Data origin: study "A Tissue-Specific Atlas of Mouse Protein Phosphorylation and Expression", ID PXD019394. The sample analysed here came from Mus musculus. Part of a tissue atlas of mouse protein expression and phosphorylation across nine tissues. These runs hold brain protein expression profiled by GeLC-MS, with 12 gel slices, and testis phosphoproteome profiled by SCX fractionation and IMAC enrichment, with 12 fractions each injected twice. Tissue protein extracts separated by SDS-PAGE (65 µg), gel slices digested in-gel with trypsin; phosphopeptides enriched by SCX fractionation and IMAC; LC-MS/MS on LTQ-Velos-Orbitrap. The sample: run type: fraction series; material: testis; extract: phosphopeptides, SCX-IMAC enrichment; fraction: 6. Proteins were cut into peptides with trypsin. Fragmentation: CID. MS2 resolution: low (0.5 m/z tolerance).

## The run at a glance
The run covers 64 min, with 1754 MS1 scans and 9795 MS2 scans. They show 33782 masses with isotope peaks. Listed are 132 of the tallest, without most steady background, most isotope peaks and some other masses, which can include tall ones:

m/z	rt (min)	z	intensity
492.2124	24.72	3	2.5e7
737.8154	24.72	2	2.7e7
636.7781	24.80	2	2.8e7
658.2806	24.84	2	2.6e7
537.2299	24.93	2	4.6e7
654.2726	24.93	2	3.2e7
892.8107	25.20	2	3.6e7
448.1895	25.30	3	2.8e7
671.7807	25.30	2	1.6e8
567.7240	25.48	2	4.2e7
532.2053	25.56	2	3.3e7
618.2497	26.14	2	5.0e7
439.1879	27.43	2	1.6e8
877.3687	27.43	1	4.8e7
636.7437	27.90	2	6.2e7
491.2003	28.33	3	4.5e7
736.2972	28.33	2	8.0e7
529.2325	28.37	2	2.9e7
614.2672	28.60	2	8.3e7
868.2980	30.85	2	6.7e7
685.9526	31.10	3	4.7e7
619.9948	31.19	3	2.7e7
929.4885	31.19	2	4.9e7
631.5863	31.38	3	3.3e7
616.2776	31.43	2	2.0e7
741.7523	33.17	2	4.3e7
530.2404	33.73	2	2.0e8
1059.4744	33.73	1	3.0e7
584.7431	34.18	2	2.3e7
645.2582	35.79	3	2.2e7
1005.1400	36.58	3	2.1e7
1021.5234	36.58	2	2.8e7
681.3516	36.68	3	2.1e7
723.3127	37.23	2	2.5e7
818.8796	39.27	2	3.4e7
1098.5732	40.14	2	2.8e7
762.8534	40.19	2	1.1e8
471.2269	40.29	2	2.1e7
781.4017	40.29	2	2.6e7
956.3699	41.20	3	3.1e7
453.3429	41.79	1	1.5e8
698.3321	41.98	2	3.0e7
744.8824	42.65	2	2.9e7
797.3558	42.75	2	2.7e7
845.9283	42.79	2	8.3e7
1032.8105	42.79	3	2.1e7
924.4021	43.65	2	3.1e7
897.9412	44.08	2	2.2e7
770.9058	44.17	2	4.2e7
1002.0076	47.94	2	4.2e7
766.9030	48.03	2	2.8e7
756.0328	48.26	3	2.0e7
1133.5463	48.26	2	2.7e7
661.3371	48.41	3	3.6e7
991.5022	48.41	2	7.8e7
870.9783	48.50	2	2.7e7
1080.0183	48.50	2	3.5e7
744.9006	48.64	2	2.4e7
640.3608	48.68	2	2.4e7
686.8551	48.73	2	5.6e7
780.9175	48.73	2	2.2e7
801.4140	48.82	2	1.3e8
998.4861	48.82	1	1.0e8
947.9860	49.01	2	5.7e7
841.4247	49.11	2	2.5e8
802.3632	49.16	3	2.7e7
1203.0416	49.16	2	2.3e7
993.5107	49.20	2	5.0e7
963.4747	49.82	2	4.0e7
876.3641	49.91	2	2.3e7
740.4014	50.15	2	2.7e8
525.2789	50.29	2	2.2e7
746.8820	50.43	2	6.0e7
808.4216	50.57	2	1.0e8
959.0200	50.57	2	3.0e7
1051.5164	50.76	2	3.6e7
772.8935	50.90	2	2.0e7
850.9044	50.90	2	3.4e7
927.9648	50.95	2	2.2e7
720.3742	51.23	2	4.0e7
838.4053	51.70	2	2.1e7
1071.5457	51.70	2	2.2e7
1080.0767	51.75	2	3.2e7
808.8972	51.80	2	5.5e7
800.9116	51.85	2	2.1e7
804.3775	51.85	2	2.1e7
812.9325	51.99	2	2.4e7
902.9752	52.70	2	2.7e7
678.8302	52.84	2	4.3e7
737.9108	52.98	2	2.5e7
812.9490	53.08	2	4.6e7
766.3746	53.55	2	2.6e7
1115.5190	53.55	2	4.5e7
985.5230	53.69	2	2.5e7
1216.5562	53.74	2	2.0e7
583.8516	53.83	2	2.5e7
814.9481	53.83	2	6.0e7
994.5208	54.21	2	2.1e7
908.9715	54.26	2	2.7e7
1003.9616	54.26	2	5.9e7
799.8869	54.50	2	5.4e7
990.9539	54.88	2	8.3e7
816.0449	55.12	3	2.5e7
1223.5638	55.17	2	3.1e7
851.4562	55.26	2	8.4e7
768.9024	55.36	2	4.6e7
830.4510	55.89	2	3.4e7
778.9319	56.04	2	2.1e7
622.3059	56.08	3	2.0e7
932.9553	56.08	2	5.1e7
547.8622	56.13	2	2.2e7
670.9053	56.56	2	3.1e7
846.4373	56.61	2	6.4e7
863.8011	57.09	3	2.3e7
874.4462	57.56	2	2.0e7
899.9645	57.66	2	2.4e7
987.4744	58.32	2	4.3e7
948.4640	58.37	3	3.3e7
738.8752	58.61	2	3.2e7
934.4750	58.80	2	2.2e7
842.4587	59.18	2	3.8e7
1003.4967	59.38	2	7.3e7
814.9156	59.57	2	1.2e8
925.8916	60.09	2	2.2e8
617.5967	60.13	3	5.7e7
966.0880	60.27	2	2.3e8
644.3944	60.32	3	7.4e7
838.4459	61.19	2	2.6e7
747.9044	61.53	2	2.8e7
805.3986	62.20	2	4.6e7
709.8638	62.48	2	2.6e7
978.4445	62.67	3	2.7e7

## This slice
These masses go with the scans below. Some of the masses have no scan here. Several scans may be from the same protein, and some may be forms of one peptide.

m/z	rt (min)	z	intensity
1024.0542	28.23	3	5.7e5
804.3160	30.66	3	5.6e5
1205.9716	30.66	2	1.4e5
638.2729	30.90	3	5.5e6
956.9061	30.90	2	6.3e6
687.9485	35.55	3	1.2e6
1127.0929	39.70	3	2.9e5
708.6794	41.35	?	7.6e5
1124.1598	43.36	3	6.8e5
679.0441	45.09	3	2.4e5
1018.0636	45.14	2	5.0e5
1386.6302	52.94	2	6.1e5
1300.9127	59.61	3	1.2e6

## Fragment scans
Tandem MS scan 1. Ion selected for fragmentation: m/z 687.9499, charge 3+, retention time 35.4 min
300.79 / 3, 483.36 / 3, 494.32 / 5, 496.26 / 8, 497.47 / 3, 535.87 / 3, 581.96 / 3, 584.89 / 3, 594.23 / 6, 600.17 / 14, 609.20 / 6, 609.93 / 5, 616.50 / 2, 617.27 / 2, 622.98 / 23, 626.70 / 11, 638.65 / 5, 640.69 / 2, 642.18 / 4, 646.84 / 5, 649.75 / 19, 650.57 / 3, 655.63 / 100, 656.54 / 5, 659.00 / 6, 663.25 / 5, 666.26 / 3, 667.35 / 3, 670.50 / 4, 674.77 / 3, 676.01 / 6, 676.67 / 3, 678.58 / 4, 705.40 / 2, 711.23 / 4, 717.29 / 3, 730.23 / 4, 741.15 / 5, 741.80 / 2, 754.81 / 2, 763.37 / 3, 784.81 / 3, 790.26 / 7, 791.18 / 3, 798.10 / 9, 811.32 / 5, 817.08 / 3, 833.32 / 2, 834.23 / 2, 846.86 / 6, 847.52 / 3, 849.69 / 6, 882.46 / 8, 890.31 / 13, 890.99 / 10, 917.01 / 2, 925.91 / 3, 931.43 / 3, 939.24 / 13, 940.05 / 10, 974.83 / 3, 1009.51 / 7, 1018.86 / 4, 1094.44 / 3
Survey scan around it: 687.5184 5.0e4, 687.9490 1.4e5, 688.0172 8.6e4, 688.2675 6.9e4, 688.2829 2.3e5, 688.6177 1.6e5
Peaks accounted for: 496.26 y4, 494.32 y9^2+, 584.89 y10^2+, 790.26 y13^2+, 846.86 y14^2+, 882.46 y15^2+, 939.24 y16^2+, 626.70 y16^3+, 974.83 y17^2+, 483.36 b5, 798.10 y14-H3PO4^2+, 890.31 y16-H3PO4^2+, 649.75 b12-H2O^2+, 655.63 precursor-H3PO4^3+
Candidates, best first:
1. LANALS[+79.9663]EDT[+79.9663]GPSSYPSHR | 55%
2. LANALS[+79.9663]EDTGPSS[+79.9663]YPSHR | 25%
3. LANALS[+79.9663]EDTGPS[+79.9663]SYPSHR | 20%
Same sequence; the site is what is uncertain.

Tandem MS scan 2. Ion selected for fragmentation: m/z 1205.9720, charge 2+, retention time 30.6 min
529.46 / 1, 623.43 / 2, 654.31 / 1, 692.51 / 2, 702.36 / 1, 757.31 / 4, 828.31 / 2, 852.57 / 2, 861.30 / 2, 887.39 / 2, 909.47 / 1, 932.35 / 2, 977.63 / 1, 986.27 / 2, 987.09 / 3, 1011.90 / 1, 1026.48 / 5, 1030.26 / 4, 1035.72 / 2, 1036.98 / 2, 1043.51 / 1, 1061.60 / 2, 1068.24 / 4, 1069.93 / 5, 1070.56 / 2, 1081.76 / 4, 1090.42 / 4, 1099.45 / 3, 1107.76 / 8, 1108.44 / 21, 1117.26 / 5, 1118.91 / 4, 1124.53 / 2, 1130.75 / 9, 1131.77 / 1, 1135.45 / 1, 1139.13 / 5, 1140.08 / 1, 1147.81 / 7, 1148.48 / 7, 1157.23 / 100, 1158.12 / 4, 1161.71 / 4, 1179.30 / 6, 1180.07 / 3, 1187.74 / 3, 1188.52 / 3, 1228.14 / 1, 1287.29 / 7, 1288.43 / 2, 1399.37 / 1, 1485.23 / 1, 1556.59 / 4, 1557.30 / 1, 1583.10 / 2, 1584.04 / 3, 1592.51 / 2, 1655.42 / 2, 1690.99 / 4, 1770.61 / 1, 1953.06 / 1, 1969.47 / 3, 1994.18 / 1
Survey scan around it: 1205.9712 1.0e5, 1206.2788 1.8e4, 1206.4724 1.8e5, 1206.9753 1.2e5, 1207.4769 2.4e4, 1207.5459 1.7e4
Peaks accounted for: 623.43 y5, 861.30 y7, 932.35 y8, 1287.29 y11, 1118.91 y19^2+, 757.31 b7, 1124.53 b10, 1556.59 y14-H3PO4, 1069.93 y19-H3PO4^2+, 1026.48 b10-H3PO4, 1157.23 precursor-H3PO4^2+, 1288.43 y11 M+1
Candidates, best first:
1. SSPKEEVAS[+79.9663]EPEEAAS[+79.9663]PTT[+79.9663]PK | 80%
2. SSPKEEVAS[+79.9663]EPEEAAS[+79.9663]PT[+79.9663]TPK | 20%
Same sequence; the site is what is uncertain.

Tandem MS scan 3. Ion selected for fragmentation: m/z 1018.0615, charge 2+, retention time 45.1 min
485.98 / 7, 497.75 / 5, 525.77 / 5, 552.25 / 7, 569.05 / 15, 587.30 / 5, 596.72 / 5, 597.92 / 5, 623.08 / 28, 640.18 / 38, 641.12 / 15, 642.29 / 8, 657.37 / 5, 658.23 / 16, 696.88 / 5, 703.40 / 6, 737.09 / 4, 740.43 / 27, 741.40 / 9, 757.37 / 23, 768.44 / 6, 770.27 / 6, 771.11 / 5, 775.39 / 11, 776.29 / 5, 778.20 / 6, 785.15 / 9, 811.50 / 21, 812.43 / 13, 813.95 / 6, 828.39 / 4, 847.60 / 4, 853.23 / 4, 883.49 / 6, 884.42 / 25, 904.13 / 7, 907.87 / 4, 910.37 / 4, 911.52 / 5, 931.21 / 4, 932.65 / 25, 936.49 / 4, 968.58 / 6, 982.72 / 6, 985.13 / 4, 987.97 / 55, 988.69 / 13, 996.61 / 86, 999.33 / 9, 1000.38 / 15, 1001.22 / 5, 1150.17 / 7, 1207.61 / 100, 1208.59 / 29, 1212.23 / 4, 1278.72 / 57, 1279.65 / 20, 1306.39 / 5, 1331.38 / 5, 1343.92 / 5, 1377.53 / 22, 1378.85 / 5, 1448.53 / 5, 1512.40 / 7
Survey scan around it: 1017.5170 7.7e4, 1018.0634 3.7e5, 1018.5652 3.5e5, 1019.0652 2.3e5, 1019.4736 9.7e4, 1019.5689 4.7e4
Peaks accounted for: 740.43 y7, 811.50 y8, 1207.61 y12, 1278.72 y13, 775.39 y16^2+, 904.13 y18^2+, 932.65 y19^2+, 587.30 b5, 658.23 b6, 757.37 b7, 828.39 b8, 569.05 b5-H2O, 640.18 b6-H2O or y13^2+, 741.40 y7 M+1, 812.43 y8 M+1, 1208.59 y12 M+1, 1279.65 y13 M+1
Candidates, best first:
1. [+43.0058]-QGQETAVAPSLVAPALSKPK | 90%

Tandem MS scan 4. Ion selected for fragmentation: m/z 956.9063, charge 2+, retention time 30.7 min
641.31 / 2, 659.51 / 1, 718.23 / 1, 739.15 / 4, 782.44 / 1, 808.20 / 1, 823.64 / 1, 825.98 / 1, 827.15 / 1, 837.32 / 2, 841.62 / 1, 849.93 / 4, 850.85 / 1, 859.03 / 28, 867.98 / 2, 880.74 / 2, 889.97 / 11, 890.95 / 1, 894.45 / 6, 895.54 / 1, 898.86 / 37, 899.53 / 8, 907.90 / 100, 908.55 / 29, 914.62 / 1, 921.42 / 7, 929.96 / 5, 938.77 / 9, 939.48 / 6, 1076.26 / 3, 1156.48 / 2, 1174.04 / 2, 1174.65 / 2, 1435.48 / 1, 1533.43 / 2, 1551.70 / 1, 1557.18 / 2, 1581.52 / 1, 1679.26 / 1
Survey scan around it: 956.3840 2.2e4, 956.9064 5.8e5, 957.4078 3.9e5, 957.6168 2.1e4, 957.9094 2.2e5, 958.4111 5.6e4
Peaks accounted for: 894.45 y9, 1174.65 y11, 739.15 b6, 1076.26 b9, 1156.48 y11-H2O, 641.31 b6-H3PO4, 808.20 b7-H3PO4, 921.42 b8-H3PO4, 1581.52 b15-H3PO4, 907.90 precursor-H3PO4^2+, 895.54 y9 M+1
Candidates, best first:
1. RAQS[+79.9663]TDS[+79.9663]LGTSSSLQSK | 35%
2. RAQST[+79.9663]DS[+79.9663]LGTSSSLQSK | 10%
3. RAQS[+79.9663]TDSLGTSSS[+79.9663]LQSK | 10%
4. RAQS[+79.9663]TDSLGTSS[+79.9663]SLQSK | 10%
Same sequence; the site is what is uncertain.

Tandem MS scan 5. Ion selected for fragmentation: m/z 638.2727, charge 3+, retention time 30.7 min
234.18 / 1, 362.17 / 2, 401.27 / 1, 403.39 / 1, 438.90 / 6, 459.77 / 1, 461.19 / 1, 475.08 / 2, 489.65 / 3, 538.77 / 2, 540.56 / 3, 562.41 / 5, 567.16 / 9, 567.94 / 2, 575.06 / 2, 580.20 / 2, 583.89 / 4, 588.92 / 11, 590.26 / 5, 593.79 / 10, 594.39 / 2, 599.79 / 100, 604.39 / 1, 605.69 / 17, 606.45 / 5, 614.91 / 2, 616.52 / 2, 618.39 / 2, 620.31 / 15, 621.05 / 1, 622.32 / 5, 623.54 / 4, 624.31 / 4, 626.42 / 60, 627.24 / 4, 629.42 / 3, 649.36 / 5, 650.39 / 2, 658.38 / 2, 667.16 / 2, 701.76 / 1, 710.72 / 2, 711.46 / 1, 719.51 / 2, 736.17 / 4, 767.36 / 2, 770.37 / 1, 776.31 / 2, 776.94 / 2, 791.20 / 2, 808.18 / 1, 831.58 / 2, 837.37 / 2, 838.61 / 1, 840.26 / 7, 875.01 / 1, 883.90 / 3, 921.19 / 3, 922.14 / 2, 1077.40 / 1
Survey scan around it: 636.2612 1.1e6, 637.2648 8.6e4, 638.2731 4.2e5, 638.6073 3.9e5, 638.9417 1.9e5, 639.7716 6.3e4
Peaks accounted for: 562.41 y5, 649.36 y6, 588.92 b10^2+, 840.26 b15^2+, 883.90 b16^2+, 489.65 b9-H3PO4^2+, 540.56 b10-H3PO4^2+, 583.89 b11-H3PO4^2+, 767.36 b14-H2O^2+, 605.69 precursor-H3PO4^3+, 650.39 y6 M+1
Candidates, best first:
1. RAQS[+79.9663]TDS[+79.9663]LGTSSSLQSK | 60%
2. RAQST[+79.9663]DS[+79.9663]LGTSSSLQSK | 25%
3. RAQS[+79.9663]T[+79.9663]DSLGTSSSLQSK | 10%
Same sequence; the site is what is uncertain.

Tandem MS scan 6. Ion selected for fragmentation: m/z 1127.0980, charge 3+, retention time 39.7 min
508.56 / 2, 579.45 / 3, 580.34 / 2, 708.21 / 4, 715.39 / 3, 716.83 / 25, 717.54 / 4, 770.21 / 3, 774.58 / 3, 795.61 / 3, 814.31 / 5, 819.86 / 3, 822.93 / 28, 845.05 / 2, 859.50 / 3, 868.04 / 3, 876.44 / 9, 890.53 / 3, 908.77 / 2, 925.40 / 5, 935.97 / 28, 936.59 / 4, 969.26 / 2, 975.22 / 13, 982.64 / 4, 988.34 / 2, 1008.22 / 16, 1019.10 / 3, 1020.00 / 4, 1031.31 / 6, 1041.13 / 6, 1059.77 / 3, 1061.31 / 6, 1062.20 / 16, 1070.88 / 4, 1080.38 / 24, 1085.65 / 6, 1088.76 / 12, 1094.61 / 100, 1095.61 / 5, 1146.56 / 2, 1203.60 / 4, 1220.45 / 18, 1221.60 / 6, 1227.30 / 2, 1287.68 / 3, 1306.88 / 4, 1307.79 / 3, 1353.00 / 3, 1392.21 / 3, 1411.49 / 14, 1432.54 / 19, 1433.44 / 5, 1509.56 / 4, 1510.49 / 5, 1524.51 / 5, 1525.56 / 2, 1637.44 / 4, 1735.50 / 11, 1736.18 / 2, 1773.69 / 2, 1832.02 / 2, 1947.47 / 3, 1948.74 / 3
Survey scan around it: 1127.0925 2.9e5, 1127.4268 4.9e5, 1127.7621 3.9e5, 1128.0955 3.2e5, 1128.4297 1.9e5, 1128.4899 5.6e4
Peaks accounted for: 708.21 y6, 1220.45 y11, 1432.54 y13, 716.83 y13^2+, 774.58 y14^2+, 822.93 y15^2+, 1773.69 y16, 935.97 y17^2+, 969.26 b8, 1227.30 b10, 1735.50 b14, 1947.47 b16, 1411.49 b12-H3PO4, 1637.44 b14-H3PO4, 925.40 b16-H3PO4^2+, 1031.31 b18-H3PO4^2+, 1287.68 b23-H3PO4^2+, 1008.22 y9 or y26-H2O^3+, 1080.38 b18^2+ or b9-H2O, 1094.61 precursor-H3PO4^3+, 1433.44 y13 M+1
Candidates, best first:
1. S[+79.9663]GDPRSC[+57.0215]EEES[+79.9663]DPEPDPDPDTQAEAYVAR | 55%
2. SGDPRS[+79.9663]C[+57.0215]EEES[+79.9663]DPEPDPDPDTQAEAYVAR | 25%
3. S[+79.9663]GDPRS[+79.9663]C[+57.0215]EEESDPEPDPDPDTQAEAYVAR | 5%
Same sequence; the site is what is uncertain.

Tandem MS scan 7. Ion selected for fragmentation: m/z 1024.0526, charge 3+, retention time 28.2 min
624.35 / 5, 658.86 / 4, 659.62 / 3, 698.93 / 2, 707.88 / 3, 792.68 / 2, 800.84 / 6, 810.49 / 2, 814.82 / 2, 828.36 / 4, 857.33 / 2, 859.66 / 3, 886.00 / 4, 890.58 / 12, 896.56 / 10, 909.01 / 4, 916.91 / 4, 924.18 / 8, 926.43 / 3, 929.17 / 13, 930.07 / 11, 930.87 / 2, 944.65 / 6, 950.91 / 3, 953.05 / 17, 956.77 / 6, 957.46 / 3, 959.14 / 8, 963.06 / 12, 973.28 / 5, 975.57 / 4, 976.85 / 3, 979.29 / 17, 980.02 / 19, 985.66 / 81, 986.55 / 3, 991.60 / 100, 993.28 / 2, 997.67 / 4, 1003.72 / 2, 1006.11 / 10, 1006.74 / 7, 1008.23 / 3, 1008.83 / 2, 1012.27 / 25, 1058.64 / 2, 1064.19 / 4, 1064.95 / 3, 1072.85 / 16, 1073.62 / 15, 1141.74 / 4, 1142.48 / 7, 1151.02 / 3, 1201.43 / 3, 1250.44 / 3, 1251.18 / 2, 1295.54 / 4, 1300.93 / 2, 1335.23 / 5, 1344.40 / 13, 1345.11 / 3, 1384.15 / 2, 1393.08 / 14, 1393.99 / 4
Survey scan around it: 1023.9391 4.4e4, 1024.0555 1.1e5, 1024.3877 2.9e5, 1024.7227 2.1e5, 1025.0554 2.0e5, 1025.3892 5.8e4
Peaks accounted for: 800.84 y13^2+, 909.01 y15^2+, 1072.85 y18^2+, 1250.44 y21^2+, 1300.93 y22^2+, 1393.08 y24^2+, 929.17 y24^3+, 963.06 y25^3+, 926.43 b9, 658.86 y11-H3PO4^2+, 975.57 y17-H3PO4^2+, 1151.02 y20-H3PO4^2+, 1201.43 y21-H3PO4^2+, 1295.54 y23-H3PO4^2+, 828.36 b9-H3PO4, 896.56 y24-H3PO4^3+ or y23^3+, 1344.40 y23^2+ or y24-H3PO4^2+, 991.60 precursor-H3PO4^3+
Candidates, best first:
1. SPTPSTTSS[+79.9663]PC[+57.0215]ASEADS[+79.9663]GEEEC[+57.0215]RSQPR | 45%
2. SPTPSTTS[+79.9663]SPC[+57.0215]ASEADS[+79.9663]GEEEC[+57.0215]RSQPR | 15%
3. SPTPSTTSS[+79.9663]PC[+57.0215]ASEADSGEEEC[+57.0215]RS[+79.9663]QPR | 15%
Same sequence; the site is what is uncertain.

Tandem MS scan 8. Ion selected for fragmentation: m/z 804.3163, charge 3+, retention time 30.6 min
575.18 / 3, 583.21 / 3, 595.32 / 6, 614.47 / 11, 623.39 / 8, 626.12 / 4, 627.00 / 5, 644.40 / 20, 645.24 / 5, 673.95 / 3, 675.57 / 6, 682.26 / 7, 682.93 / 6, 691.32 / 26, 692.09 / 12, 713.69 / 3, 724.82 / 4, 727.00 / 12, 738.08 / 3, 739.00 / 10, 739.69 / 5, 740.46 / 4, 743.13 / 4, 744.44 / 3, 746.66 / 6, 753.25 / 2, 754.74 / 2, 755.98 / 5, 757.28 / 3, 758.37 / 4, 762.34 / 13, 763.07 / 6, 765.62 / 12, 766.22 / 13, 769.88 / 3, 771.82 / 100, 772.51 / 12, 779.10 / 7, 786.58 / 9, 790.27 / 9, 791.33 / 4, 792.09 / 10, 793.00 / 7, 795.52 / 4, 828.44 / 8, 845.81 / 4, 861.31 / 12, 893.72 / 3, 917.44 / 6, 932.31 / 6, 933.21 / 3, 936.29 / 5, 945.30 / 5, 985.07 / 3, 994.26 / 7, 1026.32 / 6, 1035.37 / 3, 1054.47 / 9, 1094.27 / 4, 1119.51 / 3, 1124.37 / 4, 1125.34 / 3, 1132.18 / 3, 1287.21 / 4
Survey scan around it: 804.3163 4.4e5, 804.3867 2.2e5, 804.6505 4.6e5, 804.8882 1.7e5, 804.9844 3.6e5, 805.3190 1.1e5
Peaks accounted for: 623.39 y5, 790.27 y6, 861.31 y7, 932.31 y8, 644.40 y11^2+, 792.09 y13^2+, 757.28 b7, 627.00 b12-H3PO4^2+, 691.32 b13-H3PO4^2+, 727.00 b14-H3PO4^2+, 762.34 b15-H3PO4^2+, 845.81 b16-H3PO4^2+, 1035.37 b19-H3PO4^2+, 771.82 precursor-H3PO4^3+, 791.33 y6 M+1, 933.21 y8 M+1
Candidates, best first:
1. SSPKEEVAS[+79.9663]EPEEAAS[+79.9663]PTT[+79.9663]PK | 50%
2. SS[+79.9663]PKEEVASEPEEAAS[+79.9663]PTT[+79.9663]PK | 25%
3. SSPKEEVAS[+79.9663]EPEEAAS[+79.9663]PT[+79.9663]TPK | 10%
4. S[+79.9663]SPKEEVASEPEEAAS[+79.9663]PTT[+79.9663]PK | 5%
Same sequence; the site is what is uncertain.

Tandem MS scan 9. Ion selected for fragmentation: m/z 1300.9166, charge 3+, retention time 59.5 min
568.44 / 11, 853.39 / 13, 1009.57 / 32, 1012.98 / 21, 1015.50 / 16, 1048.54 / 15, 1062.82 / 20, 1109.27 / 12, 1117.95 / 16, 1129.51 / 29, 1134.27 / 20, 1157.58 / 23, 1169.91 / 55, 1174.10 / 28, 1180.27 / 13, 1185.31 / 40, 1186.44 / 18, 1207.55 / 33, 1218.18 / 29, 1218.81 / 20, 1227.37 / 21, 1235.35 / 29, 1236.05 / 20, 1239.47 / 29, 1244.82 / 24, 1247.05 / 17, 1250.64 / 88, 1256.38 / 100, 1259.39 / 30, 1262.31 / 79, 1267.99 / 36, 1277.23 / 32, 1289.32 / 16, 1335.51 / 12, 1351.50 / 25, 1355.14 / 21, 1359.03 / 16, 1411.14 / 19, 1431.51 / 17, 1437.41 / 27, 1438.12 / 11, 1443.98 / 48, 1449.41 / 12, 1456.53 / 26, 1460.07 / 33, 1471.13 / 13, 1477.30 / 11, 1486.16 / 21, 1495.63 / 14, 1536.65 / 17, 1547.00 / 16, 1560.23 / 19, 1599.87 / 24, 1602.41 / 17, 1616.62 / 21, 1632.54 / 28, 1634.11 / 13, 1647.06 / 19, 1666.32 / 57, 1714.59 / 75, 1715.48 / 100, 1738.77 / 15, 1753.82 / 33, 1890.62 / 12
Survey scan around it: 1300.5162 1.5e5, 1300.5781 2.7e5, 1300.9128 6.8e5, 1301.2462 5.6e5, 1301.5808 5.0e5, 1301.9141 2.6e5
Peaks accounted for: 1431.51 y24^2+, 1602.41 y27^2+, 1666.32 y28^2+, 1714.59 y29^2+, 1239.47 y32^3+, 1009.57 b19^2+, 1174.10 b22^2+, 1359.03 b25^2+, 1753.82 b31^2+, 1169.91 b31^3+, 1207.55 b32^3+, 1256.38 b33^3+, 1536.65 y12-NH3, 1015.50 y17-H3PO4^2+, 1267.99 precursor-H3PO4^3+
Candidates, best first:
1. LASSLPQTLKEESTSAENMSLETLRNS[+79.9663]S[+79.9663]PEDLFD picked at isotope +1 | 65%
2. LASSLPQTLKEESTSAENMSLET[+79.9663]LRNSS[+79.9663]PEDLFD picked at isotope +1 | 15%
Same sequence; the site is what is uncertain.

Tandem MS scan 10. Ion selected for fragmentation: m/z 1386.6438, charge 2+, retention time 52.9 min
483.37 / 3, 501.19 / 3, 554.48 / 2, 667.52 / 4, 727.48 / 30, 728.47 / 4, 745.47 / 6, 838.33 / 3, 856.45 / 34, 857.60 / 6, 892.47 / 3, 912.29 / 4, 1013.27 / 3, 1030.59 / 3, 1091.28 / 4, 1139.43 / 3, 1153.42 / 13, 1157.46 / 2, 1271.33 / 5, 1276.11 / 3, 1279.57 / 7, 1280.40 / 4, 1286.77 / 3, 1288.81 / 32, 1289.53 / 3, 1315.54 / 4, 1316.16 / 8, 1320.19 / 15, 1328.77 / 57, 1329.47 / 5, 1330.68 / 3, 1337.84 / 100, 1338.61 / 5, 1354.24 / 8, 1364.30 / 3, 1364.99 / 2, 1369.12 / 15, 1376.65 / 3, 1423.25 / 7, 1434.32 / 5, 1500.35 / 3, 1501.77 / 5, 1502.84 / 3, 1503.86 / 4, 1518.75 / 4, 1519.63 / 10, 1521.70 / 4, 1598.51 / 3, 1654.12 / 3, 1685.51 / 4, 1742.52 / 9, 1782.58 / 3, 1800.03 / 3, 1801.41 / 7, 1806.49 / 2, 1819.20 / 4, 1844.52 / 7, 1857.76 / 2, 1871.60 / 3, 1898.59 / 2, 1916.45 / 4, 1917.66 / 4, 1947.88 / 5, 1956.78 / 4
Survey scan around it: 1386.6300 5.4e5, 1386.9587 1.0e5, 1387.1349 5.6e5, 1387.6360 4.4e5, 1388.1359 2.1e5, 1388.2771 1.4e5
Peaks accounted for: 501.19 y4, 727.48 y6, 856.45 y7, 1153.42 y10, 1518.75 y13, 1685.51 y14, 1742.52 y15, 1956.78 y17, 1329.47 y23^2+, 1916.45 b17, 838.33 y7-H2O, 912.29 b8-NH3, 1013.27 b9-NH3, 1354.24 b13-H3PO4, 1434.32 b13-H2O, 1898.59 b17-H2O, 1947.88 b18-H3PO4, 1320.19 y11 or y23-H2O^2+, 1337.84 precursor-H3PO4^2+, 728.47 y6 M+1, 857.60 y7 M+1
Candidates, best first:
1. NMTVEQLLTGS[+79.9663]PTS[+79.9663]PTVEPEKPTR | 60%
2. NMTVEQLLTGSPT[+79.9663]S[+79.9663]PTVEPEKPTR | 20%
Same sequence; the site is what is uncertain.

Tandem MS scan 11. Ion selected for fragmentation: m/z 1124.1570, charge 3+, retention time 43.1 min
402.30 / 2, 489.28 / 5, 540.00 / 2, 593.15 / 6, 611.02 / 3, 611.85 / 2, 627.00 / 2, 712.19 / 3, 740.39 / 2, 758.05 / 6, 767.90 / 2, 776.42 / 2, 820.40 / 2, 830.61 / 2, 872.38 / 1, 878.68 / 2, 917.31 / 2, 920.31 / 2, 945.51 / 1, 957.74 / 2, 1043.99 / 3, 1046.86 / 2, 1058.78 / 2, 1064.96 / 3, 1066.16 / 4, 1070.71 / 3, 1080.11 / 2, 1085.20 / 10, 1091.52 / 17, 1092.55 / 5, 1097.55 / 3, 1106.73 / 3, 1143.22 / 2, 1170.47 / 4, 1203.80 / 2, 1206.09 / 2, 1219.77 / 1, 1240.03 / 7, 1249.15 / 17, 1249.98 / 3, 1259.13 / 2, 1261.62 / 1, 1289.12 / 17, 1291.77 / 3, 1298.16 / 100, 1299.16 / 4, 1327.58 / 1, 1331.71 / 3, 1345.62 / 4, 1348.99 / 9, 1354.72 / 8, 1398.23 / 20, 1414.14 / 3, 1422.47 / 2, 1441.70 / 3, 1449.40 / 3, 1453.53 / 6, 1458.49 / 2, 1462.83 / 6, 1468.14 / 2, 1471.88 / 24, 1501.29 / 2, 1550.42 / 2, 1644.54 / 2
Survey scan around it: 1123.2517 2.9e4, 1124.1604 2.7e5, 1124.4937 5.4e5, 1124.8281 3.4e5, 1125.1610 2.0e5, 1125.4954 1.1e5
Peaks accounted for: 402.30 y4, 489.28 y5, 1085.20 y21^2+, 1170.47 y24^2+, 1298.16 y27^2+, 1354.72 y28^2+, 1398.23 y29^2+, 1471.88 y30^2+, 1441.70 b30^2+, 1249.15 y27-H3PO4^2+, 1289.12 y27-H2O^2+, 1345.62 y28-H2O^2+, 1348.99 y29-H3PO4^2+, 1458.49 y31-H3PO4^2+, 1091.52 precursor-H3PO4^3+
Candidates, best first:
1. AAQSAFSIPSAGGGGGPYGSQDSVHSS[+79.9663]PEDSVGAR | 40%
2. AAQSAFSIPSAGGGGGPYGSQDSVHS[+79.9663]SPEDSVGAR | 25%
3. AAQSAFSIPSAGGGGGPYGS[+79.9663]QDSVHSSPEDSVGAR | 25%
4. AAQSAFSIPSAGGGGGPYGSQDS[+79.9663]VHSSPEDSVGAR | 5%
Same sequence; the site is what is uncertain.

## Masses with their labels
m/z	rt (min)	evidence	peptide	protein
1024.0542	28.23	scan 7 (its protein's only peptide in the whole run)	SPTPSTTSS[+79.9663]PC[+57.0215]ASEADS[+79.9663]GEEEC[+57.0215]RSQPR (only a guess)	Ssh2, if the peptide is right (rests on one peptide)
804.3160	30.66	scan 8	SSPKEEVAS[+79.9663]EPEEAAS[+79.9663]PTT[+79.9663]PK (site uncertain)	Nop56
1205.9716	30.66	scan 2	SSPKEEVAS[+79.9663]EPEEAAS[+79.9663]PTT[+79.9663]PK (site uncertain)	Nop56
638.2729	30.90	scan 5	RAQS[+79.9663]TDS[+79.9663]LGTSSSLQSK (site uncertain)	Rabep1
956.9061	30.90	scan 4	RAQS[+79.9663]TDS[+79.9663]LGTSSSLQSK (only a guess)	Rabep1, if the peptide is right
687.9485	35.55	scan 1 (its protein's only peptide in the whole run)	LANALS[+79.9663]EDT[+79.9663]GPSSYPSHR (site uncertain)	Cmklr1 (rests on one peptide)
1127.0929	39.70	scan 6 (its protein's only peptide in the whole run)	S[+79.9663]GDPRSC[+57.0215]EEES[+79.9663]DPEPDPDPDTQAEAYVAR (site uncertain)	Fbxw9 (rests on one peptide)
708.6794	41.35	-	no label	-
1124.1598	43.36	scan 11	AAQSAFSIPSAGGGGGPYGSQDSVHSS[+79.9663]PEDSVGAR (site uncertain)	Znrf2
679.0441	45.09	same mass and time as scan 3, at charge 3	[+43.0058]-QGQETAVAPSLVAPALSKPK	Mapre1
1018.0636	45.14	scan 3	[+43.0058]-QGQETAVAPSLVAPALSKPK	Mapre1
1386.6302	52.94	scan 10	NMTVEQLLTGS[+79.9663]PTS[+79.9663]PTVEPEKPTR (site uncertain)	Ube2o
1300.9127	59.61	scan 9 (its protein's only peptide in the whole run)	LASSLPQTLKEESTSAENMSLETLRNS[+79.9663]S[+79.9663]PEDLFD picked at isotope +1 (uncertain)	Xrcc4, if the peptide is right (rests on one peptide)